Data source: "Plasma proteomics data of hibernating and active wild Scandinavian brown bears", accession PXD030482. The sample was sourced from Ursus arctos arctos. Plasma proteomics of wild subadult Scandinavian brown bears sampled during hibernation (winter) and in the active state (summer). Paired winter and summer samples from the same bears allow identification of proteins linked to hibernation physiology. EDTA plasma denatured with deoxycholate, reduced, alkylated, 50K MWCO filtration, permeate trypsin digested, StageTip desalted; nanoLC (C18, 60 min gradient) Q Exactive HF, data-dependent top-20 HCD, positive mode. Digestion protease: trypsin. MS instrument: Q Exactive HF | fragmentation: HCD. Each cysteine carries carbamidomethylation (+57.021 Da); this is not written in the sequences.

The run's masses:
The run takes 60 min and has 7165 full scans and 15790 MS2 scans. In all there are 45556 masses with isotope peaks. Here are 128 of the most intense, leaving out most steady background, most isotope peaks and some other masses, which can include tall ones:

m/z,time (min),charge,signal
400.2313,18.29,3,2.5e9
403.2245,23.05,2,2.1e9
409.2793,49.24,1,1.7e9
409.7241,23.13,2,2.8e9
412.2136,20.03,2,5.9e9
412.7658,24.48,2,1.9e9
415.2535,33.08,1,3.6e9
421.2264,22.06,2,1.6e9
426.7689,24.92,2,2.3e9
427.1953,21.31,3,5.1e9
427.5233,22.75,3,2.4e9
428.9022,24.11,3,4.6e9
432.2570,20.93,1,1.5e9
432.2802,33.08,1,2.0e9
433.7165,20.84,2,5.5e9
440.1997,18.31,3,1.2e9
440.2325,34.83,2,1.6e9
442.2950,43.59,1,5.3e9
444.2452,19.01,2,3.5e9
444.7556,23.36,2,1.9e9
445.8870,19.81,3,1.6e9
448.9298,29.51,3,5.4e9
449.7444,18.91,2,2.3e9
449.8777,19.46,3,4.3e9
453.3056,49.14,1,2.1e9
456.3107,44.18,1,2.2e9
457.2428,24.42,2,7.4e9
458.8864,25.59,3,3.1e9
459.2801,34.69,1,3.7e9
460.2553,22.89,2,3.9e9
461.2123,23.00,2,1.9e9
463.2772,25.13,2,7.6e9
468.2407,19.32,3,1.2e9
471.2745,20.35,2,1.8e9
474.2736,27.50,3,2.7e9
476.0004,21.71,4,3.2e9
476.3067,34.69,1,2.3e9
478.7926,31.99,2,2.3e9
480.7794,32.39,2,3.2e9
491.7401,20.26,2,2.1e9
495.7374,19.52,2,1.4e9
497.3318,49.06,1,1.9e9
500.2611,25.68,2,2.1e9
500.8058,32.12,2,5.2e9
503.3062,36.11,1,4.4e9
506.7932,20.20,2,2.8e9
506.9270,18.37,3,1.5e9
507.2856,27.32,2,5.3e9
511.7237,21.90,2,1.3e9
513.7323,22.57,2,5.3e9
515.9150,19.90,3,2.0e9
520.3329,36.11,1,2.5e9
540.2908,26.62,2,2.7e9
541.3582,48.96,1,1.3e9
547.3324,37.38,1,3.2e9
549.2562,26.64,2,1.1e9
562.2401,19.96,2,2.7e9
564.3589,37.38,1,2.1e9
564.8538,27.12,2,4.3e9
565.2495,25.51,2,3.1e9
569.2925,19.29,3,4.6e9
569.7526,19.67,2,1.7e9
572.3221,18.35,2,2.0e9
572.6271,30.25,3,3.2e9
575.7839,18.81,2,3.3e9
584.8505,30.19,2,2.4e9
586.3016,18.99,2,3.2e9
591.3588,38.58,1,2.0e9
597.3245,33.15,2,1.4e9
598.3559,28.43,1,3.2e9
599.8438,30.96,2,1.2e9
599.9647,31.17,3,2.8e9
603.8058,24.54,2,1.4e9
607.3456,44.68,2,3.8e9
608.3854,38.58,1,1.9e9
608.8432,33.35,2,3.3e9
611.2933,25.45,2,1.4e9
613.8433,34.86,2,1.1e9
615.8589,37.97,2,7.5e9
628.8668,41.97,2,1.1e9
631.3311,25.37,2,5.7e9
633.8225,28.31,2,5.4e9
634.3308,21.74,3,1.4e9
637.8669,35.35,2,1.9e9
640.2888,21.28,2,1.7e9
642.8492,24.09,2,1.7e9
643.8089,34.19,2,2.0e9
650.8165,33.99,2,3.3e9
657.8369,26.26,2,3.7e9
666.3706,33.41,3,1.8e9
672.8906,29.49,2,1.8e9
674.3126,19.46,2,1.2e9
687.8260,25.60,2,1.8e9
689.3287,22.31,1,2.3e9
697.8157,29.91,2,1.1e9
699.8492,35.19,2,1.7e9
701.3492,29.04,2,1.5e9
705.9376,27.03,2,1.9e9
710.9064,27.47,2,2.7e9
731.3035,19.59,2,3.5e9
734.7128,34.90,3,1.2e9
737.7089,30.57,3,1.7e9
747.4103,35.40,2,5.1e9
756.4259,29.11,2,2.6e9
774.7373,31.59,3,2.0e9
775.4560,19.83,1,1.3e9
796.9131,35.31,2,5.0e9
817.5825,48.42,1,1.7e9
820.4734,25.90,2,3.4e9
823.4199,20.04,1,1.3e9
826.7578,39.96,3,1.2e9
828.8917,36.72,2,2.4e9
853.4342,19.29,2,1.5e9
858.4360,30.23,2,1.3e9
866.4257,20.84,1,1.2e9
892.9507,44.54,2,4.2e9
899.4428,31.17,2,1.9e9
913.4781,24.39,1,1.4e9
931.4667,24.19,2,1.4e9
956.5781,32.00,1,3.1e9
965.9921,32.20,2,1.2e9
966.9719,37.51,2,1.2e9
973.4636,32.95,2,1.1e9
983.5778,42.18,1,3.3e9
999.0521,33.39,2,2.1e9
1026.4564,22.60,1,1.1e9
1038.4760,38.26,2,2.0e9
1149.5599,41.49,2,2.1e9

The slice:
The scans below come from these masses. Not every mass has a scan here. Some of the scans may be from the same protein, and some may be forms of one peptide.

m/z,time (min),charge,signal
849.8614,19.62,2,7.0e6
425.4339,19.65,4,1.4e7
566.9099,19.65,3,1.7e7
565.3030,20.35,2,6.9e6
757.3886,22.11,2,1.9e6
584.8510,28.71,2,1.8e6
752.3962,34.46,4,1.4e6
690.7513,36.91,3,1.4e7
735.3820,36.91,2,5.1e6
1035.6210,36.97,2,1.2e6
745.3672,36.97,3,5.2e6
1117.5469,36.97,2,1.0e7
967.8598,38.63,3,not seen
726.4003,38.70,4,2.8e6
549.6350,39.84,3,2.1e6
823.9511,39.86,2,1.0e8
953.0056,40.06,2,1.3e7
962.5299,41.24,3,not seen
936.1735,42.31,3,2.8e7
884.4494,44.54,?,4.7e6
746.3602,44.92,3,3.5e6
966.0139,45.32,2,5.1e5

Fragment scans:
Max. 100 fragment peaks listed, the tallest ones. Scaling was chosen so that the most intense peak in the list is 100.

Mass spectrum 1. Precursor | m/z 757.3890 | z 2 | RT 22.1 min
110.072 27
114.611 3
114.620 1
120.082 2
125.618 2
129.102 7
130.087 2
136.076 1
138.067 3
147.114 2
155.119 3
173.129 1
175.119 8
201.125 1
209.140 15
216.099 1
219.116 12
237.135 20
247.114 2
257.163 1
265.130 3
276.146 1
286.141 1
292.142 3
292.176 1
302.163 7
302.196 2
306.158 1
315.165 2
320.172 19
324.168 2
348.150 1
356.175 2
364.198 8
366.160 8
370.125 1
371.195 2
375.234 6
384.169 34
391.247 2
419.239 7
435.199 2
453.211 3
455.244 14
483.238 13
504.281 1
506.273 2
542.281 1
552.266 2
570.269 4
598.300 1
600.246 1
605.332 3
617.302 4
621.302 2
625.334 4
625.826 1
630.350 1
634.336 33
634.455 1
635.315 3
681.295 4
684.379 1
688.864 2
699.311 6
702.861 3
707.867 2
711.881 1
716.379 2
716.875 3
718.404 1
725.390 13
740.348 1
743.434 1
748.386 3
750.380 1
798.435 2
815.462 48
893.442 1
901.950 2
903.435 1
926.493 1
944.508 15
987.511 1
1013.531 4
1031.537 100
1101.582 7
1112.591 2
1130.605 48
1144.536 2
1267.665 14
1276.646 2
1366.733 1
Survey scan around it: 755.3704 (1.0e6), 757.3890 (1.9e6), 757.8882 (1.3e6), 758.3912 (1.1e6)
Annotated peaks:
  175.12 y1
  375.23 y3
  504.28 y4
  605.33 y5
  718.40 y6
  815.46 y7
  944.51 y8
  1031.54 y9
  1130.61 y10
  1267.67 y11
  634.34 y11²⁺
  1366.73 y12
  247.11 b2
  384.17 b3
  483.24 b4
  570.27 b5
  699.31 b6
  257.16 y2-NH3
  798.44 y7-NH3
  926.49 y8-H2O
  1013.53 y9-H2O
  1112.59 y10-H2O
  625.33 y11-H2O²⁺
  625.83 y11-NH3²⁺
  320.17 b3-CH4SO
  366.16 b3-H2O
  419.24 b4-CH4SO
  506.27 b5-CH4SO
  552.27 b5-H2O
  635.32 b6-CH4SO
  681.30 b6-H2O
  219.12 a2
  356.18 a3
  455.24 a4
  725.39 precursor-CH4SO²⁺
  748.39 precursor-H2O²⁺
  173.13 internal-TV-CO
  201.13 internal-TV
  209.14 internal-VH-CO
  237.14 internal-VH
  306.16 internal-HVS-H2O
  324.17 internal-HVS
  453.21 internal-HVSE
  542.28 internal-PLTET
  110.07 immonium H
Match: M[Oxidation]VHVSEPLTETVR
Estimated confidence: confident
Next best: none close
Source protein: Alpha-2-macroglobulin (LOC103669158, A0A384CLK6, Ursus maritimus)

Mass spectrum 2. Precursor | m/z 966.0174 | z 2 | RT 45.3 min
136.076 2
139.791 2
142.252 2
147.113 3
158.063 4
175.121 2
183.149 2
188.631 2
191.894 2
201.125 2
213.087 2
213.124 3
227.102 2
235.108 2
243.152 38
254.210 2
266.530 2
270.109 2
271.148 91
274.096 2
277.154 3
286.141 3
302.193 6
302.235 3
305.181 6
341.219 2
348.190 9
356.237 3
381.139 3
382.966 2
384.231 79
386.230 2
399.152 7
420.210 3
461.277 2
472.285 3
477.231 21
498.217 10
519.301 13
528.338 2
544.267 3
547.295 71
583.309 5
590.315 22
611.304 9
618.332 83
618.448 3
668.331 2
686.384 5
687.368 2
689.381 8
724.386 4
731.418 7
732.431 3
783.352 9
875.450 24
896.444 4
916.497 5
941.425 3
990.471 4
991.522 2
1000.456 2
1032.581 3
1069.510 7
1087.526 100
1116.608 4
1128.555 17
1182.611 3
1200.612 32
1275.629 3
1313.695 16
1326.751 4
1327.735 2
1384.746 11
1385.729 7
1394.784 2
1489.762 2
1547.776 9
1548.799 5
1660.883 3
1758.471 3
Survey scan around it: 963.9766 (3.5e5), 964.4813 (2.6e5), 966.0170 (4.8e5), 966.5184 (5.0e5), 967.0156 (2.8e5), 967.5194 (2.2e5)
Annotated peaks:
  147.11 y1
  305.18 y3
  420.21 y4
  477.23 y5
  590.32 y6
  689.38 y7
  875.45 y9
  990.47 y10
  1087.53 y11
  544.27 y11²⁺
  1200.61 y12
  1313.70 y13
  1660.88 y16
  158.06 b1
  271.15 b2
  384.23 b3
  547.30 b4
  618.33 b5
  731.42 b6
  201.13 y2-NH3
  1069.51 y11-H2O
  1182.61 y12-H2O
  243.15 a2
  356.24 a3
  519.30 a4
  213.09 internal-PD
  235.11 internal-YA
  270.11 internal-PDG
  277.15 internal-IY
  286.14 internal-GEV
  348.19 internal-IYA
  399.15 internal-PDGE
  461.28 internal-LIYA
  498.22 internal-PDGEV
  611.30 internal-PDGEVI
  136.08 immonium Y
Match: [Delta:H(2)C(2)]-MLIYAILPDGEVIGDSAK
Estimated confidence: fairly confident
Next best: none close
Source protein: Alpha-2-macroglobulin (LOC103669158, A0A384CLK6, Ursus maritimus)

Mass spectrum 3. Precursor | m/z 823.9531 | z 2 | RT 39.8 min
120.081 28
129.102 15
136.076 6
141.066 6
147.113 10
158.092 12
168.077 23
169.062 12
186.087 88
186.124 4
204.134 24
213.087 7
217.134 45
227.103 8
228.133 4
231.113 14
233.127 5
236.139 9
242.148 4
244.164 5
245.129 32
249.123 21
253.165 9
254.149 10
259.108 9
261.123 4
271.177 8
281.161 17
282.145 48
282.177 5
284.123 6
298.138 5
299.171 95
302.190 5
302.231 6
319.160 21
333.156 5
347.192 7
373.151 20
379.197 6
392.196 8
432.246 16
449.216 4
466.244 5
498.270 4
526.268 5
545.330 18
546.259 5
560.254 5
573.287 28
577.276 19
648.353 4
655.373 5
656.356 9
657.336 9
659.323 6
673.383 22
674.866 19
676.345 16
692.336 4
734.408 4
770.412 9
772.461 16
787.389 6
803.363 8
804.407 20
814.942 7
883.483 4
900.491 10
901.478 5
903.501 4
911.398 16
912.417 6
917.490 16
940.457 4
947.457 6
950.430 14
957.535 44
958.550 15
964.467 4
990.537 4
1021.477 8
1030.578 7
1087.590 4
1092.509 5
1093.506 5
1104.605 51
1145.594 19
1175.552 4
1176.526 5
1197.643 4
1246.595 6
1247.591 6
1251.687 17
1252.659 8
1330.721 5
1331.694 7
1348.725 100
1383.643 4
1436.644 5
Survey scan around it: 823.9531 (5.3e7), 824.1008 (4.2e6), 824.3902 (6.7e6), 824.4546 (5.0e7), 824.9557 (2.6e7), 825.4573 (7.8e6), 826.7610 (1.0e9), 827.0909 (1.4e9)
Annotated peaks:
  147.11 y1
  204.13 y2
  319.16 y3
  432.25 y4
  545.33 y5
  673.38 y6
  772.46 y7
  957.54 y9
  1104.61 y10
  1348.73 y12
  674.87 y12²⁺
  186.09 b2
  299.17 b3
  129.10 y1-H2O
  186.12 y2-H2O
  655.37 y6-H2O
  656.36 y6-NH3
  883.48 y8-NH3
  1330.72 y12-H2O
  1331.69 y12-NH3
  168.08 b2-H2O
  169.06 b2-NH3
  281.16 b3-H2O
  282.15 b3-NH3
  379.20 b4-NH3
  526.27 b5-NH3
  1197.64 b11-H2O
  158.09 a2
  271.18 a3
  814.94 precursor-H2O²⁺
  217.13 internal-PF-CO
  228.13 internal-QV
  242.15 internal-QL
  245.13 internal-PF
  333.16 internal-FGQ
  392.20 internal-PFF
  449.22 internal-PFFG
  577.28 internal-PFFGQ
  676.35 internal-PFFGQV
  120.08 immonium F
Match: QGIPFFGQVQLLDGK
Estimated confidence: confident
Next best: none close
Source protein: Alpha-2-macroglobulin (LOC103669158, A0A384CLK6, Ursus maritimus)

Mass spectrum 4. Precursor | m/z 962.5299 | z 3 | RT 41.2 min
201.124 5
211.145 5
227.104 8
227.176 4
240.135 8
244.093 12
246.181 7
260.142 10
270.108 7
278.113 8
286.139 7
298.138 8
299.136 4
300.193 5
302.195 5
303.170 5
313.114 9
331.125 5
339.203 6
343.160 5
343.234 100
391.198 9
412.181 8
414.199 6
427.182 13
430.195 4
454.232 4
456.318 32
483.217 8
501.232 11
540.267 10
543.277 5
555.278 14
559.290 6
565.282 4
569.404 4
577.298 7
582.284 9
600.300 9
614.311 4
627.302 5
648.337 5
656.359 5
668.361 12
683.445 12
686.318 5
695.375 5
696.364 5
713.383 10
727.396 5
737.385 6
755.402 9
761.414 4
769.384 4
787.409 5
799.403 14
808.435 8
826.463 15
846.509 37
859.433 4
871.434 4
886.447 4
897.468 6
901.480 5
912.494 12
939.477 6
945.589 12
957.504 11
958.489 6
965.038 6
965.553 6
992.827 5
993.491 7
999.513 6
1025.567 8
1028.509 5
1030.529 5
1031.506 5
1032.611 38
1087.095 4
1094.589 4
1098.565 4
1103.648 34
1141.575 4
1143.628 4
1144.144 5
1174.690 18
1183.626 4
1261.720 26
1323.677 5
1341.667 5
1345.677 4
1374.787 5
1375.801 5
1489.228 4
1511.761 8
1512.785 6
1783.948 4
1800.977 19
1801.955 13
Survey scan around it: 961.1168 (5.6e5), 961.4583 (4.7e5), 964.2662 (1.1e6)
Annotated peaks:
  246.18 y2
  343.23 y3
  456.32 y4
  569.40 y5
  683.45 y6
  846.51 y7
  945.59 y8
  1032.61 y9
  1103.65 y10
  1174.69 y11
  1261.72 y12
  1374.79 y13
  1800.98 y17
  965.04 y18²⁺
  1087.10 y20²⁺
  286.14 b3
  414.20 b4
  501.23 b5
  600.30 b6
  713.38 b7
  826.46 b8
  957.50 b9
  656.36 b12²⁺
  1511.76 b14
  1783.95 y17-NH3
  483.22 b5-H2O
  582.28 b6-H2O
  695.38 b7-H2O
  696.36 b7-NH3
  201.12 internal-LS
  211.15 internal-LP
  227.10 internal-PE
  227.18 internal-LL
  244.09 internal-DQ
  260.14 internal-MK
  278.11 internal-YN
  298.14 internal-PEA
  300.19 internal-SVL
  313.11 internal-DQS-H2O
  331.13 internal-DQS
  343.16 internal-VDQ
  391.20 internal-YNL
  427.18 internal-PEAE
  430.20 internal-VDQS
  540.27 internal-PEAEL
  627.30 internal-PEAELS
  1375.80 y13 13C
Match: AVDQSVLLMKPEAELSAASVYNLLPVK
Estimated confidence: confident
Next best: none close
Source protein: Alpha-2-macroglobulin (LOC103669158, A0A384CLK6, Ursus maritimus)

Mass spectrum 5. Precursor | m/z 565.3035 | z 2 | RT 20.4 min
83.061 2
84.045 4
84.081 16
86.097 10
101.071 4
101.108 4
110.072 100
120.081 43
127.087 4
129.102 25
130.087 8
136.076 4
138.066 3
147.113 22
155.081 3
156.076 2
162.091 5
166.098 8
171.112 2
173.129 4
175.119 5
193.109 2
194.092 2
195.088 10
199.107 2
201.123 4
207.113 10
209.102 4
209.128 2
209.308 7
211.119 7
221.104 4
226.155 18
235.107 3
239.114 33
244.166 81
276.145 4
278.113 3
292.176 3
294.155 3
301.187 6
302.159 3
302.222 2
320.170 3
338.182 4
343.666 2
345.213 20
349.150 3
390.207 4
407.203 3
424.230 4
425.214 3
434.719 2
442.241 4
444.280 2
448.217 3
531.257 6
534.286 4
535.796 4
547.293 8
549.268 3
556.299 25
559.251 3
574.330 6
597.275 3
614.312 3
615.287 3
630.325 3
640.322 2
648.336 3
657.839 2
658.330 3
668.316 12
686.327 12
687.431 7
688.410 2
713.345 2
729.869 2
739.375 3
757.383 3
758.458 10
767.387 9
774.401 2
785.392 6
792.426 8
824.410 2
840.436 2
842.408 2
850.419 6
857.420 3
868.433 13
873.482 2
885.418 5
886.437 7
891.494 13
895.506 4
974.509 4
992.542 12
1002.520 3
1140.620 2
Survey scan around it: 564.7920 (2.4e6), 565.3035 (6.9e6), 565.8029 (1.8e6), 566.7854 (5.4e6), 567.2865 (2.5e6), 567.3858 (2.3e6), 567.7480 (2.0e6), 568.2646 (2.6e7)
Annotated peaks:
  147.11 y1
  244.17 y2
  345.21 y3
  444.28 y4
  792.43 y7
  891.49 y8
  992.54 y9
  239.11 b2
  338.18 b3
  425.21 b4
  615.29 b5
  686.33 b6
  343.67 b6²⁺
  785.39 b7
  886.44 b8
  129.10 y1-H2O
  130.09 y1-NH3
  226.16 y2-H2O
  873.48 y8-H2O
  221.10 b2-H2O
  320.17 b3-H2O
  407.20 b4-H2O
  597.28 b5-H2O
  668.32 b6-H2O
  767.39 b7-H2O
  868.43 b8-H2O
  434.72 b8-H2O²⁺
  211.12 a2
  658.33 a6
  556.30 precursor-H2O²⁺
  171.11 internal-AV
  173.13 internal-TV-CO
  199.11 internal-TP
  201.12 internal-TV
  278.11 internal-SW[Trp->Kynurenin]
  349.15 internal-SW[Trp->Kynurenin]A
  448.22 internal-VSW[Trp->Kynurenin]A
  84.08 immonium K-NH3
  101.11 immonium K
  110.07 immonium H
Match: HTVSW[Trp->Kynurenin]AVTPK
Estimated confidence: fairly confident
Next best: none close
Source protein: Alpha-2-macroglobulin (LOC103669158, A0A384CLK6, Ursus maritimus)

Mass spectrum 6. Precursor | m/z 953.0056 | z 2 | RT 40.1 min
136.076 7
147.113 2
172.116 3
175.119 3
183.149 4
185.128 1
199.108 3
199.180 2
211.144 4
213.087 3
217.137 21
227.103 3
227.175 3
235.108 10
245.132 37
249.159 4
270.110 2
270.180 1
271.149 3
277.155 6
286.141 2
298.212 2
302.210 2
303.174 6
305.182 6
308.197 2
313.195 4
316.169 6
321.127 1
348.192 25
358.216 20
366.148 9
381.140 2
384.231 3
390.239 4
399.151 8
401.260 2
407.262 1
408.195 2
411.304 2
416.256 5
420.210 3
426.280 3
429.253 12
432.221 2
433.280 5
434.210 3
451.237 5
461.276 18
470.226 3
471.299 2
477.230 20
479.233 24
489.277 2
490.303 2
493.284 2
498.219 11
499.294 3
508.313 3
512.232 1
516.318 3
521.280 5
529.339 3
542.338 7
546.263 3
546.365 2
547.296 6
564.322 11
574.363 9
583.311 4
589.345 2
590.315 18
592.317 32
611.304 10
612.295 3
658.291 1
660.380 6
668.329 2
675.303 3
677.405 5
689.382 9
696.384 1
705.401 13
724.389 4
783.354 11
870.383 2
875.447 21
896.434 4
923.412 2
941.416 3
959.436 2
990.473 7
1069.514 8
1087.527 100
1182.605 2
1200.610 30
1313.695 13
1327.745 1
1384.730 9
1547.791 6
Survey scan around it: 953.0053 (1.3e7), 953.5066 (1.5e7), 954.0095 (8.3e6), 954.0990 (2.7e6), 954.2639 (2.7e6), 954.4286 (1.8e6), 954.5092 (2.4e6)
Compared with scan 2, the neutral mass is about 26.02 Da lighter. Recurring here: that scan's y5, y6, y7, y9, y10, y11, y12 and y13. Shifted by that mass: that scan's b2 to 245.13, b3 to 358.22, b4 to 521.28, b5 to 592.32, b6 to 705.40.
Annotated peaks:
  147.11 y1
  305.18 y3
  420.21 y4
  477.23 y5
  590.32 y6
  689.38 y7
  875.45 y9
  990.47 y10
  1087.53 y11
  1200.61 y12
  1313.70 y13
  1384.73 y14
  1547.79 y15
  245.13 b2
  358.22 b3
  521.28 b4
  592.32 b5
  705.40 b6
  1069.51 y11-H2O
  1182.61 y12-H2O
  217.14 a2
  493.28 a4
  564.32 a5
  677.41 a6
  183.15 internal-LP-CO
  185.13 internal-AI
  199.18 internal-LI-CO
  211.14 internal-LP
  213.09 internal-PD
  227.18 internal-LI
  235.11 internal-YA
  249.16 internal-IY-CO
  270.11 internal-PDG
  270.18 internal-VIG
  277.16 internal-IY
  286.14 internal-GEV
  298.21 internal-AIL
  348.19 internal-IYA
  390.24 internal-LIY
  399.15 internal-PDGE
  461.28 internal-LIYA
  498.22 internal-PDGEV
  611.30 internal-PDGEVI
  136.08 immonium Y
Match: MLIYAILPDGEVIGDSAK
Estimated confidence: confident
Next best: none close
Source protein: Alpha-2-macroglobulin (LOC103669158, A0A384CLK6, Ursus maritimus)

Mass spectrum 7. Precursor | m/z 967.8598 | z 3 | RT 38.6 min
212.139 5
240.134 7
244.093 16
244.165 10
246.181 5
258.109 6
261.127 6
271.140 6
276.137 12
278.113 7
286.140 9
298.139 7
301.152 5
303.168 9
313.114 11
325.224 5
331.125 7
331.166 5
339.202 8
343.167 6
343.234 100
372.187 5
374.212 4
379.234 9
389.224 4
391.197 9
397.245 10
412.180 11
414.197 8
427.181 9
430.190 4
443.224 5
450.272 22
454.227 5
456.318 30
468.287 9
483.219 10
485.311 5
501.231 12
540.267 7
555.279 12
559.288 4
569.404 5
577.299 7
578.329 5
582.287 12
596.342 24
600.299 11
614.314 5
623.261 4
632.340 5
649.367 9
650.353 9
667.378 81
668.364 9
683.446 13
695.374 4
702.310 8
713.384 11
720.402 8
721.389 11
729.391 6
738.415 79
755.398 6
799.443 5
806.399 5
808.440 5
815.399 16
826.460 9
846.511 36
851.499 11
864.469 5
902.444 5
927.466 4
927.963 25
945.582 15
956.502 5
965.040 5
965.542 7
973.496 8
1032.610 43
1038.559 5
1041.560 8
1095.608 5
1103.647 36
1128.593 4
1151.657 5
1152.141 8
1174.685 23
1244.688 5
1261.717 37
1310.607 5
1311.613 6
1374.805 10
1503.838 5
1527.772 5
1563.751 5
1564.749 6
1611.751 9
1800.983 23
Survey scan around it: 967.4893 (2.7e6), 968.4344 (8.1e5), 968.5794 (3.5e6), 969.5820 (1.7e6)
Compared with scan 4, this peptide measures about 15.99 Da heavier. Recurring here: that scan's y8, y9, y10, y11, y12, y13, y17 and y18²⁺. Moved by the same mass: that scan's b9 to 973.50, b14 to 1527.77.
Annotated peaks:
  246.18 y2
  343.23 y3
  456.32 y4
  569.40 y5
  683.45 y6
  846.51 y7
  945.58 y8
  1032.61 y9
  1103.65 y10
  1174.69 y11
  1261.72 y12
  1374.81 y13
  1503.84 y14
  1800.98 y17
  965.04 y18²⁺
  1038.56 y19²⁺
  1244.69 y23²⁺
  286.14 b3
  414.20 b4
  501.23 b5
  600.30 b6
  713.38 b7
  826.46 b8
  973.50 b9
  1527.77 b14
  325.22 y3-H2O
  483.22 b5-H2O
  582.29 b6-H2O
  695.37 b7-H2O
  244.09 internal-DQ
  261.13 internal-LM[Oxidation]
  276.14 internal-M[Oxidation]K
  278.11 internal-YN
  298.14 internal-PEA
  313.11 internal-DQS-H2O
  331.13 internal-DQS
  374.21 internal-LLM[Oxidation]
  389.22 internal-LM[Oxidation]K
  391.20 internal-YNL
  427.18 internal-PEAE
  540.27 internal-PEAEL
  965.54 y18²⁺ 13C
Match: AVDQSVLLM[Oxidation]KPEAELSAASVYNLLPVK
Estimated confidence: confident
Next best: none close
Source protein: Alpha-2-macroglobulin (LOC103669158, A0A384CLK6, Ursus maritimus)

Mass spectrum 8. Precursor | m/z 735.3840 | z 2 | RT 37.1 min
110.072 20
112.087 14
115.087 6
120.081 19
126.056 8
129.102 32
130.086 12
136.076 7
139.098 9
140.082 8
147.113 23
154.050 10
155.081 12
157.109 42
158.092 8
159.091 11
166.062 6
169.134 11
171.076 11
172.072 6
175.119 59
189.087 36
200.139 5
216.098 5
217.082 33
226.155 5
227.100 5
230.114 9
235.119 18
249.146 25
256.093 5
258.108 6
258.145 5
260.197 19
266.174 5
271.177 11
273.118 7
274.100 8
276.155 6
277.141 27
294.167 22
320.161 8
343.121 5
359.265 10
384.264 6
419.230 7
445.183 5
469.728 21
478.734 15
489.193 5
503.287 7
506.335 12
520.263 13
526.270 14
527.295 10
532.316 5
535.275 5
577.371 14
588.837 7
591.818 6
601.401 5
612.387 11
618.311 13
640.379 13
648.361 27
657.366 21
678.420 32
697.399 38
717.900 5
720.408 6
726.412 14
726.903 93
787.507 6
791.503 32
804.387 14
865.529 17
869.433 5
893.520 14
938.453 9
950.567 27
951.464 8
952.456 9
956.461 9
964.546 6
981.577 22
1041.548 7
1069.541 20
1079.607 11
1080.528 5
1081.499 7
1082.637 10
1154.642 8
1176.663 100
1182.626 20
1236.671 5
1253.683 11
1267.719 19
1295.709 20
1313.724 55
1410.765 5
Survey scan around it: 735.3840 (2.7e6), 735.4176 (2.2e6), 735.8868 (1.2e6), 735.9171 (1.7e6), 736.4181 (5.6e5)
Annotated peaks:
  147.11 y1
  260.20 y2
  359.27 y3
  506.34 y4
  577.37 y5
  678.42 y6
  791.50 y7
  981.58 y8
  1253.68 y11
  217.08 b2
  274.10 b3
  489.19 b5
  129.10 y1-H2O
  130.09 y1-NH3
  964.55 y8-NH3
  1236.67 y11-NH3
  256.09 b3-H2O
  189.09 a2
  273.12 internal-GNT
  320.16 internal-TAF
  419.23 internal-TAFV
  120.08 immonium F
  159.09 immonium W
Match: SEGNTW[Trp->Kynurenin]LTAFVLK
Estimated confidence: fairly confident
Next best: none close
Source protein: Alpha-2-macroglobulin (LOC103669158, A0A384CLK6, Ursus maritimus)

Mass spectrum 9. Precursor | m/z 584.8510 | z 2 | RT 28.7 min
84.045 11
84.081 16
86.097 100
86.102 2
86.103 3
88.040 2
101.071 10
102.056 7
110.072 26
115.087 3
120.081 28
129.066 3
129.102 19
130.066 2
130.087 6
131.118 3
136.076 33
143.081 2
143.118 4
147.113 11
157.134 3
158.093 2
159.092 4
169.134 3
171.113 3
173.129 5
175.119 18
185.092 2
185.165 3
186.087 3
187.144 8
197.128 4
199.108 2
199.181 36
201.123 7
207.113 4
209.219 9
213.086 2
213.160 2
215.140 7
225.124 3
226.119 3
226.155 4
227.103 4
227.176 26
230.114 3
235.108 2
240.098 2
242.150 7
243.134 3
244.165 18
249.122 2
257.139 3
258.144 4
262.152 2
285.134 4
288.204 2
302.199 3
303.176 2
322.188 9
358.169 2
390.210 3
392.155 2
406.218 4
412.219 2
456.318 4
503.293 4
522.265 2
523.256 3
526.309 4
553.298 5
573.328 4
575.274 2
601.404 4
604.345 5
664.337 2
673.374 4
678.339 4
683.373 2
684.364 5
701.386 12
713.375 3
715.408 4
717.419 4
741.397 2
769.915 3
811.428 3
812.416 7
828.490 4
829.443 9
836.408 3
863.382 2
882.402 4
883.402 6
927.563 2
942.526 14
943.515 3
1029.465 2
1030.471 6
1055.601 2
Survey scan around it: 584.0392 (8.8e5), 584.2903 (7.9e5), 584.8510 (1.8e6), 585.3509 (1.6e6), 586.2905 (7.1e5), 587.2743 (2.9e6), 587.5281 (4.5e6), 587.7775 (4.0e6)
Annotated peaks:
  147.11 y1
  244.17 y2
  573.33 y5
  701.39 y6
  829.44 y7
  942.53 y8
  1055.60 y9
  227.18 b2
  129.10 y1-H2O
  130.09 y1-NH3
  226.16 y2-H2O
  683.37 y6-H2O
  684.36 y6-NH3
  811.43 y7-H2O
  812.42 y7-NH3
  406.22 y7-H2O²⁺
  199.18 a2
  84.05 immonium Q-NH3
  84.08 immonium K-NH3
  86.10 immonium L/I
  101.07 immonium Q
Match: LLLQQTS[Formyl]LPK
Estimated confidence: tentative
Next best: LLLQQT[Formyl]SLPK (doubtful)
Source protein: Alpha-2-macroglobulin (LOC103669158, A0A384CLK6, Ursus maritimus)

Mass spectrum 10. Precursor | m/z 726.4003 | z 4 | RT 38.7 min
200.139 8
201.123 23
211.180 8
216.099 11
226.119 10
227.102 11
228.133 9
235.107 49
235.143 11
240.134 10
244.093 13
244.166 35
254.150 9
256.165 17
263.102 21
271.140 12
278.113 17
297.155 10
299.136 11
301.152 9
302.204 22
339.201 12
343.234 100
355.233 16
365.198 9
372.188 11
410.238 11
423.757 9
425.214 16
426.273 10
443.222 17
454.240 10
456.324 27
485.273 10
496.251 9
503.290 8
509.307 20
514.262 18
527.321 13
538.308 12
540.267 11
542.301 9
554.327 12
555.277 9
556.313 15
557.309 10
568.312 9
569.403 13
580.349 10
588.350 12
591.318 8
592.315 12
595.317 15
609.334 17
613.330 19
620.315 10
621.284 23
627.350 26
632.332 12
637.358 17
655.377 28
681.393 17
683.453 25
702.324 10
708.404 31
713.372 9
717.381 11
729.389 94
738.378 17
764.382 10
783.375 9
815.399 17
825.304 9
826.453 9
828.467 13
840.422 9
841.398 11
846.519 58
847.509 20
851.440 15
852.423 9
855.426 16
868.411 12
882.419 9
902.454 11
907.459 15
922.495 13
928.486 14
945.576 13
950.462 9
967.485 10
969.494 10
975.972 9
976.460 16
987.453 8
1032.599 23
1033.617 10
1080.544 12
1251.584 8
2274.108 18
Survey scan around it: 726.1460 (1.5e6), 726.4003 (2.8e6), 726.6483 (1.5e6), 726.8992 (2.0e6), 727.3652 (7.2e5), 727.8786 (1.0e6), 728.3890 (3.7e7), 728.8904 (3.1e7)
Annotated peaks:
  343.23 y3
  456.32 y4
  569.40 y5
  683.45 y6
  846.52 y7
  423.76 y7²⁺
  945.58 y8
  1032.60 y9
  713.37 b7
  826.45 b8
  764.38 b14²⁺
  542.30 b10-H2O²⁺
  591.32 b11-NH3²⁺
  855.43 b16-H2O²⁺
  540.27 internal-PEAEL
Match: AVDQSVLLM[Oxidation]KPEAELSAASVYNLLPVK picked at isotope +1
Estimated confidence: leaning
Next best: AVDQSVLLMKP[Oxidation]EAELSAASVYNLLPVK picked at isotope +1 (doubtful)
Source protein: Alpha-2-macroglobulin (LOC103669158, A0A384CLK6, Ursus maritimus)

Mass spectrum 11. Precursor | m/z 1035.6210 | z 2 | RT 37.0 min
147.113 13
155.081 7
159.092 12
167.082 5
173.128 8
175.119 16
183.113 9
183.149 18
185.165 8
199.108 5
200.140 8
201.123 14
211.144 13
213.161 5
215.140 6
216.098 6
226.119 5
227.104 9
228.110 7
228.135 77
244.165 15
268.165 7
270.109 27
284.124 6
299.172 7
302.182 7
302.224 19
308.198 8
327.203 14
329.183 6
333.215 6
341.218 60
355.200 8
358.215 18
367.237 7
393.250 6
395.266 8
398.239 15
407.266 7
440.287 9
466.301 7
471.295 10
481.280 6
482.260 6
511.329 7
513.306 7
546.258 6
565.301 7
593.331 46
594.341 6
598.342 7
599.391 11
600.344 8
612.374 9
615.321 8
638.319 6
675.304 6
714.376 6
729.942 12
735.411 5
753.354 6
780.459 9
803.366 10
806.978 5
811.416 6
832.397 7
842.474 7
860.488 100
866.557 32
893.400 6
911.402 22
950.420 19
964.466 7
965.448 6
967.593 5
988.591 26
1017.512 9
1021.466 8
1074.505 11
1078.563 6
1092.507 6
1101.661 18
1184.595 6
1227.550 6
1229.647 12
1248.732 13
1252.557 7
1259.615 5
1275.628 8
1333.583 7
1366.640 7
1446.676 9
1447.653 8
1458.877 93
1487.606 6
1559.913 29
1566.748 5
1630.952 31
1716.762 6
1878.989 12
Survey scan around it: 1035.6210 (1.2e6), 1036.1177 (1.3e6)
Annotated peaks:
  147.11 y1
  333.22 y3
  593.33 y5
  860.49 y8
  988.59 y9
  1101.66 y10
  1248.73 y11
  1458.88 y13
  729.94 y13²⁺
  1559.91 y14
  780.46 y14²⁺
  1630.95 y15
  228.14 b2
  341.22 b3
  440.29 b4
  511.33 b5
  612.37 b6
  842.47 y8-H2O
  806.98 y15-H2O²⁺
  200.14 a2
  155.08 internal-PG
  183.15 internal-PL-CO
  185.17 internal-LV-CO
  199.11 internal-TP
  211.14 internal-PL
  213.16 internal-LV
  268.17 internal-PGI
  327.20 internal-NLV
  358.22 internal-PLF
  398.24 internal-NLVA
  471.30 internal-PLFL
  599.39 internal-PLFLK
Match: LNLVATPLFLKPGIPYSVK
Estimated confidence: confident
Next best: none close
Source protein: Complement C5 (C5, A0A452QL31, Ursus americanus)

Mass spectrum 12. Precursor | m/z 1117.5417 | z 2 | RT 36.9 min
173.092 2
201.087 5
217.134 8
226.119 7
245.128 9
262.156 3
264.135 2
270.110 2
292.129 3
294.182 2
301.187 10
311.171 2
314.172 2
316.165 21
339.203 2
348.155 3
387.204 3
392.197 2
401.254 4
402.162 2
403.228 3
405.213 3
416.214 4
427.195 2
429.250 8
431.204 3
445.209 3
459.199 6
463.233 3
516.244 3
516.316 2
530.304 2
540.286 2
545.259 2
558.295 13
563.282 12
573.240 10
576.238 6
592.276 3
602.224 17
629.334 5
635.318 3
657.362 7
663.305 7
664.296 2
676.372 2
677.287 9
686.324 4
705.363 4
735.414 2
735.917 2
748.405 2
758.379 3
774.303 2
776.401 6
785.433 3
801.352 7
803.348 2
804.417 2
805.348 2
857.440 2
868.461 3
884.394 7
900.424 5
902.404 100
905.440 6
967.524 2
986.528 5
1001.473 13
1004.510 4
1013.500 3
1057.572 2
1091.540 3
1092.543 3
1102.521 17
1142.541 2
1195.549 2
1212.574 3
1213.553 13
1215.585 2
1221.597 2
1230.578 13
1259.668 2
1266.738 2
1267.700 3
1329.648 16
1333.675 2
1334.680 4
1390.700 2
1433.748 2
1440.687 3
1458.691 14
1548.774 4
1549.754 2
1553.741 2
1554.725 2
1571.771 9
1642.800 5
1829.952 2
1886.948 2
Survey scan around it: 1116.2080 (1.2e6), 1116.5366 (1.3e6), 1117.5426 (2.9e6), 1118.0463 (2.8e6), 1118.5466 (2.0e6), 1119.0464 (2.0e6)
Annotated peaks:
  301.19 y3
  416.21 y4
  677.29 y6
  805.35 y7
  902.40 y8
  1001.47 y9
  1102.52 y10
  1230.58 y11
  1329.65 y12
  1458.69 y13
  1571.77 y14
  1642.80 y15
  1886.95 y17
  201.09 b2
  348.16 b3
  445.21 b4
  592.28 b5
  776.40 b7
  905.44 b8
  1004.51 b9
  884.39 y8-H2O
  1212.57 y11-H2O
  1213.55 y11-NH3
  1440.69 y13-H2O
  427.20 b4-H2O
  173.09 a2
  748.41 a7
  217.13 internal-FP-CO
  226.12 internal-PQ
  245.13 internal-FP
  270.11 internal-DGP
  314.17 internal-ALE
  316.17 internal-PFA
  392.20 internal-FPF
  429.25 internal-PFAL
  463.23 internal-FPFA
  558.30 internal-PFALE
  602.22 internal-PQTCD
  657.36 internal-PFALEV
Match: AEFPFALEVQTVPQTCDGPK
Estimated confidence: confident
Next best: none close
Source protein: Alpha-2-macroglobulin (LOC103669158, A0A384CLK6, Ursus maritimus)
Likely interfering peptide: QYLPQLTMTTAPNVLPGDFK, 2+, precursor 1117.58. Ions: b2 292.13, y2 294.18, b3 405.21, y5 563.28, y9 986.53, y10 1057.57, y12 1259.67, y13 1390.70, y17 1829.95

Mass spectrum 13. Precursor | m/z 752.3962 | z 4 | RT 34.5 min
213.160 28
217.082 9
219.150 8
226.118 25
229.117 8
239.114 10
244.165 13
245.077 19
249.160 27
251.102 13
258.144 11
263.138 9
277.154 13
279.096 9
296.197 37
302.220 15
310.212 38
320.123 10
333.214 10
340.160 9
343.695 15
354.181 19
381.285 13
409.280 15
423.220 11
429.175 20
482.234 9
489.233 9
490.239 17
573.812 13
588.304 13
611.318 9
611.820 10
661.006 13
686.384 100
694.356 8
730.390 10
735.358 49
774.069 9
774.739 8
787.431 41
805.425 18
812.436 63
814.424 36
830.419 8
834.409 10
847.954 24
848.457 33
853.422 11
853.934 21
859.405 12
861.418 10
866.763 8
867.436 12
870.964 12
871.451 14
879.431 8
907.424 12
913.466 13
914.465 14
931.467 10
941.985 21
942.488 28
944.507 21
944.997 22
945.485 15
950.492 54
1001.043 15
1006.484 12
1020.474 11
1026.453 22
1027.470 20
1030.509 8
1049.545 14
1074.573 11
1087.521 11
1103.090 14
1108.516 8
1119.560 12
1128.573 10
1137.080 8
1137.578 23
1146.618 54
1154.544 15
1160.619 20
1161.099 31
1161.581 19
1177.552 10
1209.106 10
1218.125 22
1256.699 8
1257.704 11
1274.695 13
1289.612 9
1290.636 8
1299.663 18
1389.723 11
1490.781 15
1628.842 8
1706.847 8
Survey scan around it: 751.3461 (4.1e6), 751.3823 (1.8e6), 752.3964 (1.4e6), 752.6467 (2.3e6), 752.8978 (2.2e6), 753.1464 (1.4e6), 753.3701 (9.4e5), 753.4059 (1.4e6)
Annotated peaks:
  333.21 y3
  686.38 y6
  343.70 y6²⁺
  787.43 y7
  950.49 y8
  1049.55 y9
  1146.62 y10
  573.81 y10²⁺
  1274.70 y11
  1389.72 y12
  1490.78 y13
  814.42 y14²⁺
  870.96 y15²⁺
  944.51 y16²⁺
  1001.04 y17²⁺
  1074.57 y18²⁺
  1103.09 y19²⁺
  1160.62 y20²⁺
  774.07 y20³⁺
  1218.13 y21²⁺
  1299.66 y22²⁺
  866.76 y22³⁺
  296.20 b3
  409.28 b4
  859.41 b8
  1006.48 b9
  1119.56 b10
  1161.10 b20²⁺
  1256.70 y11-H2O
  1257.70 y11-NH3
  805.43 y14-H2O²⁺
  1209.11 y21-H2O²⁺
  1290.64 y22-H2O²⁺
  381.29 a4
  213.16 internal-VI
  217.08 internal-TD
  226.12 internal-PQ
  239.11 internal-HT
  249.16 internal-IY-CO
  251.10 internal-YD-CO
  263.14 internal-VY
  277.15 internal-IY
  279.10 internal-YD
  310.21 internal-PVI
  320.12 internal-N[Deamidated]GF
  482.23 internal-HTDK
  588.30 internal-PVIYD
Match: VPVIYDN[Deamidated]GFLFIHTDKPVYTPQQSVK
Estimated confidence: fairly confident
Next best: none close
Source protein: Complement C5 (C5, A0A452QL31, Ursus americanus)

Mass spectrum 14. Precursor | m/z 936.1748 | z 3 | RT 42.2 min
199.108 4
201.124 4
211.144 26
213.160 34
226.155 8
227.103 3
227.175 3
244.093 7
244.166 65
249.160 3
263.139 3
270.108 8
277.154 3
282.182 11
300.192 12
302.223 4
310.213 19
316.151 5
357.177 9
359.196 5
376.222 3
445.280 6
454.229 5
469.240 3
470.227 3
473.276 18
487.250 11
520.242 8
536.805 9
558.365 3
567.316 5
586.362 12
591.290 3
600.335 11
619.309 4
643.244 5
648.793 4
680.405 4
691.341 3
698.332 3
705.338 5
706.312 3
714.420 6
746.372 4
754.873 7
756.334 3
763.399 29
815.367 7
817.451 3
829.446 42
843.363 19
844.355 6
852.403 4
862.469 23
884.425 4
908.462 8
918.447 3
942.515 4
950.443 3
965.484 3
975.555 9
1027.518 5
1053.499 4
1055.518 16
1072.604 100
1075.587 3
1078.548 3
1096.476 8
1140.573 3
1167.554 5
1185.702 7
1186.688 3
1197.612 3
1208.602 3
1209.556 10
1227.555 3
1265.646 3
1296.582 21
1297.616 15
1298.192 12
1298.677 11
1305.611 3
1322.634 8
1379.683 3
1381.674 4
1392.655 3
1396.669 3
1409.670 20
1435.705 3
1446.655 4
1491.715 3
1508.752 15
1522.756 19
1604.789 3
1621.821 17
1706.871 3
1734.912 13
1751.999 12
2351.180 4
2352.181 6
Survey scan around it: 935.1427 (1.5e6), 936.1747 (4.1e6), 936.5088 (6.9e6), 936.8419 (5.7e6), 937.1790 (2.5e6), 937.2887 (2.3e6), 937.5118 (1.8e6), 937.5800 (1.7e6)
Annotated peaks:
  244.17 y2
  359.20 y3
  487.25 y4
  600.34 y5
  763.40 y6
  862.47 y7
  975.56 y8
  1072.60 y9
  536.81 y9²⁺
  1185.70 y10
  714.42 y12²⁺
  1752.00 y15
  1075.59 y18²⁺
  1197.61 y20²⁺
  213.16 b2
  300.19 b3
  918.45 b8
  1055.52 b9
  1265.65 b11
  1379.68 b12
  1508.75 b13
  754.87 b13²⁺
  1621.82 b14
  1734.91 b15
  226.16 y2-H2O
  469.24 y4-H2O
  470.23 y4-NH3
  746.37 y6-NH3
  282.18 b3-H2O
  1491.72 b13-NH3
  1604.79 b14-NH3
  1027.52 a9
  201.12 internal-SL
  211.14 internal-PL
  227.18 internal-LI
  244.09 internal-EN
  249.16 internal-YI-CO
  263.14 internal-VY
  277.15 internal-YI
  310.21 internal-PLV
  316.15 internal-SLD
  357.18 internal-LNE
  376.22 internal-LVY
  454.23 internal-PLNE
  473.28 internal-PLVY
  520.24 internal-YIQD
  567.32 internal-PLNEL
  586.36 internal-PLVYI
Match: IVSLDENFHPLNELIPLVYIQDPK
Estimated confidence: confident
Next best: none close
Source protein: Alpha-2-macroglobulin (LOC103669158, A0A384CLK6, Ursus maritimus)

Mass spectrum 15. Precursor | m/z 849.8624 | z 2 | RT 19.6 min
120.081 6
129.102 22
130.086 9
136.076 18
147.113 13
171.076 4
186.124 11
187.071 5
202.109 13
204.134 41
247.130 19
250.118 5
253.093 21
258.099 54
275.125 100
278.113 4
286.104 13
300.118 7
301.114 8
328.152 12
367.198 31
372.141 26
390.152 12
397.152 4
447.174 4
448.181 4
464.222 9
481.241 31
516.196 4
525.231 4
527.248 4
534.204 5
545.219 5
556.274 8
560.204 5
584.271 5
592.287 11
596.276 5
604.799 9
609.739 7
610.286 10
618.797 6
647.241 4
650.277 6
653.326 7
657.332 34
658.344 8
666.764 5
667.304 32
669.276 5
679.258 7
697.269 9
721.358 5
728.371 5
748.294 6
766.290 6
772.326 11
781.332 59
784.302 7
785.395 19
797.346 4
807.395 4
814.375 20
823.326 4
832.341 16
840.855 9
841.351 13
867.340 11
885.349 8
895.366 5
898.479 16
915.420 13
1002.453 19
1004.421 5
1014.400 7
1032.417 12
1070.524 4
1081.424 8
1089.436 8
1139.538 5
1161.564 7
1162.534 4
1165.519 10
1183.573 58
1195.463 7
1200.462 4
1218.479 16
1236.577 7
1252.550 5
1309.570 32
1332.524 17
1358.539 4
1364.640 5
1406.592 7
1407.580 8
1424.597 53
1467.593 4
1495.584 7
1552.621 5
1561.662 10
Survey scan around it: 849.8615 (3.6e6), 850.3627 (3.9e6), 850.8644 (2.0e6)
Annotated peaks:
  147.11 y1
  204.13 y2
  367.20 y3
  481.24 y4
  610.29 y5
  667.30 y6
  814.38 y7
  915.42 y8
  1002.45 y9
  1165.52 y10
  1252.55 y11
  1309.57 y12
  1424.60 y13
  1561.66 y14
  781.33 y14²⁺
  275.13 b2
  390.15 b3
  447.17 b4
  534.20 b5
  697.27 b6
  784.30 b7
  885.35 b8
  1032.42 b9
  1089.44 b10
  545.22 b10²⁺
  1218.48 b11
  609.74 b11²⁺
  1332.52 b12
  666.76 b12²⁺
  1495.58 b13
  748.29 b13²⁺
  1552.62 b14
  129.10 y1-H2O
  130.09 y1-NH3
  186.12 y2-H2O
  650.28 y6-NH3
  797.35 y7-NH3
  1406.59 y13-H2O
  1407.58 y13-NH3
  772.33 y14-H2O²⁺
  372.14 b3-H2O
  516.20 b5-H2O
  679.26 b6-H2O
  766.29 b7-H2O
  867.34 b8-H2O
  1014.40 b9-H2O
  1200.46 b11-H2O
  247.13 a2
  669.28 a6
  1004.42 a9
  1467.59 a13
  840.86 precursor-H2O²⁺
  841.35 precursor-NH3²⁺
  187.07 internal-GE
  250.12 internal-NY-CO
  253.09 internal-HD
  278.11 internal-NY
  301.11 internal-GEN
  448.18 internal-FGEN
  120.08 immonium F
  136.08 immonium Y
Match: HHDGSYSTFGENYGK
Estimated confidence: confident
Next best: none close
Source protein: Alpha-2-macroglobulin (LOC103669158, A0A384CLK6, Ursus maritimus)

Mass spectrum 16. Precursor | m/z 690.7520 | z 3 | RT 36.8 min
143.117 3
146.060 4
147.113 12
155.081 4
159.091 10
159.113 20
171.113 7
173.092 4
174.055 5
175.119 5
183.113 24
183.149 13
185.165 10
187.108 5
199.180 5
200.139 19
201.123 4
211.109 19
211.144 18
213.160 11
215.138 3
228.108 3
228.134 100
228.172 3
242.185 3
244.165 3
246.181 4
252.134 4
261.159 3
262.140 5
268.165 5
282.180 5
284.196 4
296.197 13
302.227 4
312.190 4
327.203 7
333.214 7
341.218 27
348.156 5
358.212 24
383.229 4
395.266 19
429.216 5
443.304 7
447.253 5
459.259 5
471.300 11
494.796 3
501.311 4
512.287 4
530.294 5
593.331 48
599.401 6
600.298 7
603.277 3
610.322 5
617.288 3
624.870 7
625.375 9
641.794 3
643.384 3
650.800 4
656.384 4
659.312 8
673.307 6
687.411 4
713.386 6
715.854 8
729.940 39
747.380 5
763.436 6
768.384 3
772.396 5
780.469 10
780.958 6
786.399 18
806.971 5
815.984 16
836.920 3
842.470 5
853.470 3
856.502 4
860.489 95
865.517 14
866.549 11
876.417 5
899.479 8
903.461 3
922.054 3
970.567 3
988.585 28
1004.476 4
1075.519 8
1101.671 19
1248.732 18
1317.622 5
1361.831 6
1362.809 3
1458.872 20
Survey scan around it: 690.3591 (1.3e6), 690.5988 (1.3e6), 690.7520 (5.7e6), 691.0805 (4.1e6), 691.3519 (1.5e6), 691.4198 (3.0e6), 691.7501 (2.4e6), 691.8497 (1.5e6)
Same neutral mass as scan 11, at another charge and at about the same time. Shared peaks include that scan's y5, y8, y9, y10, y11, y13, y13²⁺ and y14²⁺.
Annotated peaks:
  147.11 y1
  246.18 y2
  333.21 y3
  593.33 y5
  763.44 y7
  860.49 y8
  988.59 y9
  494.80 y9²⁺
  1101.67 y10
  1248.73 y11
  624.87 y11²⁺
  1361.83 y12
  1458.87 y13
  729.94 y13²⁺
  780.47 y14²⁺
  815.98 y15²⁺
  865.52 y16²⁺
  922.05 y17²⁺
  228.13 b2
  341.22 b3
  228.17 y2-H2O
  842.47 y8-H2O
  970.57 y9-H2O
  806.97 y15-H2O²⁺
  211.11 b2-NH3
  200.14 a2
  143.12 internal-VA-CO
  155.08 internal-PG
  159.11 internal-SV-CO
  171.11 internal-VA
  173.09 internal-AT
  183.15 internal-PL-CO
  185.17 internal-LV-CO
  187.11 internal-SV
  211.14 internal-PL
  213.16 internal-LV
  242.19 internal-LK
  261.16 internal-LF
  268.17 internal-PGI
  284.20 internal-LVA
  312.19 internal-TPL
  327.20 internal-NLV
  348.16 internal-PYS
  358.21 internal-PLF
  383.23 internal-ATPL
  459.26 internal-TPLF
  471.30 internal-PLFL
  625.38 y11²⁺ 13C
Match: LNLVATPLFLKPGIPYSVK
Estimated confidence: confident
Next best: none close
Source protein: Complement C5 (C5, A0A452QL31, Ursus americanus)

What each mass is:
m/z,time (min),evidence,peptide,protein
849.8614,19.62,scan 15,HHDGSYSTFGENYGK,Alpha-2-macroglobulin (A0A384CLK6)
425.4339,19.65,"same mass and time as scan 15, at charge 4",HHDGSYSTFGENYGK,Alpha-2-macroglobulin (A0A384CLK6)
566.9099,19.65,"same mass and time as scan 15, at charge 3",HHDGSYSTFGENYGK,Alpha-2-macroglobulin (A0A384CLK6)
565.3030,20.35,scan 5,HTVSW[Trp->Kynurenin]AVTPK,Alpha-2-macroglobulin (A0A384CLK6)
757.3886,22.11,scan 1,M[Oxidation]VHVSEPLTETVR,Alpha-2-macroglobulin (A0A384CLK6)
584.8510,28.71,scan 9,LLLQQTS[Formyl]LPK (site uncertain),Alpha-2-macroglobulin (A0A384CLK6)
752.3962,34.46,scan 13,VPVIYDN[Deamidated]GFLFIHTDKPVYTPQQSVK,Complement C5 (A0A452QL31)
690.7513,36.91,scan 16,LNLVATPLFLKPGIPYSVK,Complement C5 (A0A452QL31)
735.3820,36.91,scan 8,SEGNTW[Trp->Kynurenin]LTAFVLK,Alpha-2-macroglobulin (A0A384CLK6)
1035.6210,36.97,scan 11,LNLVATPLFLKPGIPYSVK,Complement C5 (A0A452QL31)
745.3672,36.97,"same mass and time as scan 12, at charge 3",AEFPFALEVQTVPQTCDGPK,Alpha-2-macroglobulin (A0A384CLK6)
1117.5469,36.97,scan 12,AEFPFALEVQTVPQTCDGPK,Alpha-2-macroglobulin (A0A384CLK6)
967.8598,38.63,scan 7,AVDQSVLLM[Oxidation]KPEAELSAASVYNLLPVK,Alpha-2-macroglobulin (A0A384CLK6)
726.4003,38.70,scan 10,AVDQSVLLM[Oxidation]KPEAELSAASVYNLLPVK picked at isotope +1 (site uncertain),Alpha-2-macroglobulin (A0A384CLK6)
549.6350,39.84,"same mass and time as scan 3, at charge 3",QGIPFFGQVQLLDGK,Alpha-2-macroglobulin (A0A384CLK6)
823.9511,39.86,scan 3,QGIPFFGQVQLLDGK,Alpha-2-macroglobulin (A0A384CLK6)
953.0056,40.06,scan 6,MLIYAILPDGEVIGDSAK,Alpha-2-macroglobulin (A0A384CLK6)
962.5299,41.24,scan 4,AVDQSVLLMKPEAELSAASVYNLLPVK,Alpha-2-macroglobulin (A0A384CLK6)
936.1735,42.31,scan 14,IVSLDENFHPLNELIPLVYIQDPK,Alpha-2-macroglobulin (A0A384CLK6)
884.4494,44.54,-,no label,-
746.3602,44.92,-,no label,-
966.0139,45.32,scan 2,[Delta:H(2)C(2)]-MLIYAILPDGEVIGDSAK,Alpha-2-macroglobulin (A0A384CLK6)

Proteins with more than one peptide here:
- Scans 1, 2, 3, 4, 5, 6, 7, 8, 9, 10, 12, 14 and 15: 10 peptides of Alpha-2-macroglobulin (LOC103669158, A0A384CLK6, Ursus maritimus). These scans cover residues 173-196, 386-400, 565-582, 624-650, 748-760, 880-889, 1046-1073, 1324-1333 and 1363-1382 of its 1500 residues.
- Scans 11, 13 and 16: 2 peptides of Complement C5 (C5, A0A452QL31, Ursus americanus). These scans cover residues 117-142 and 354-372 of its 1694 residues.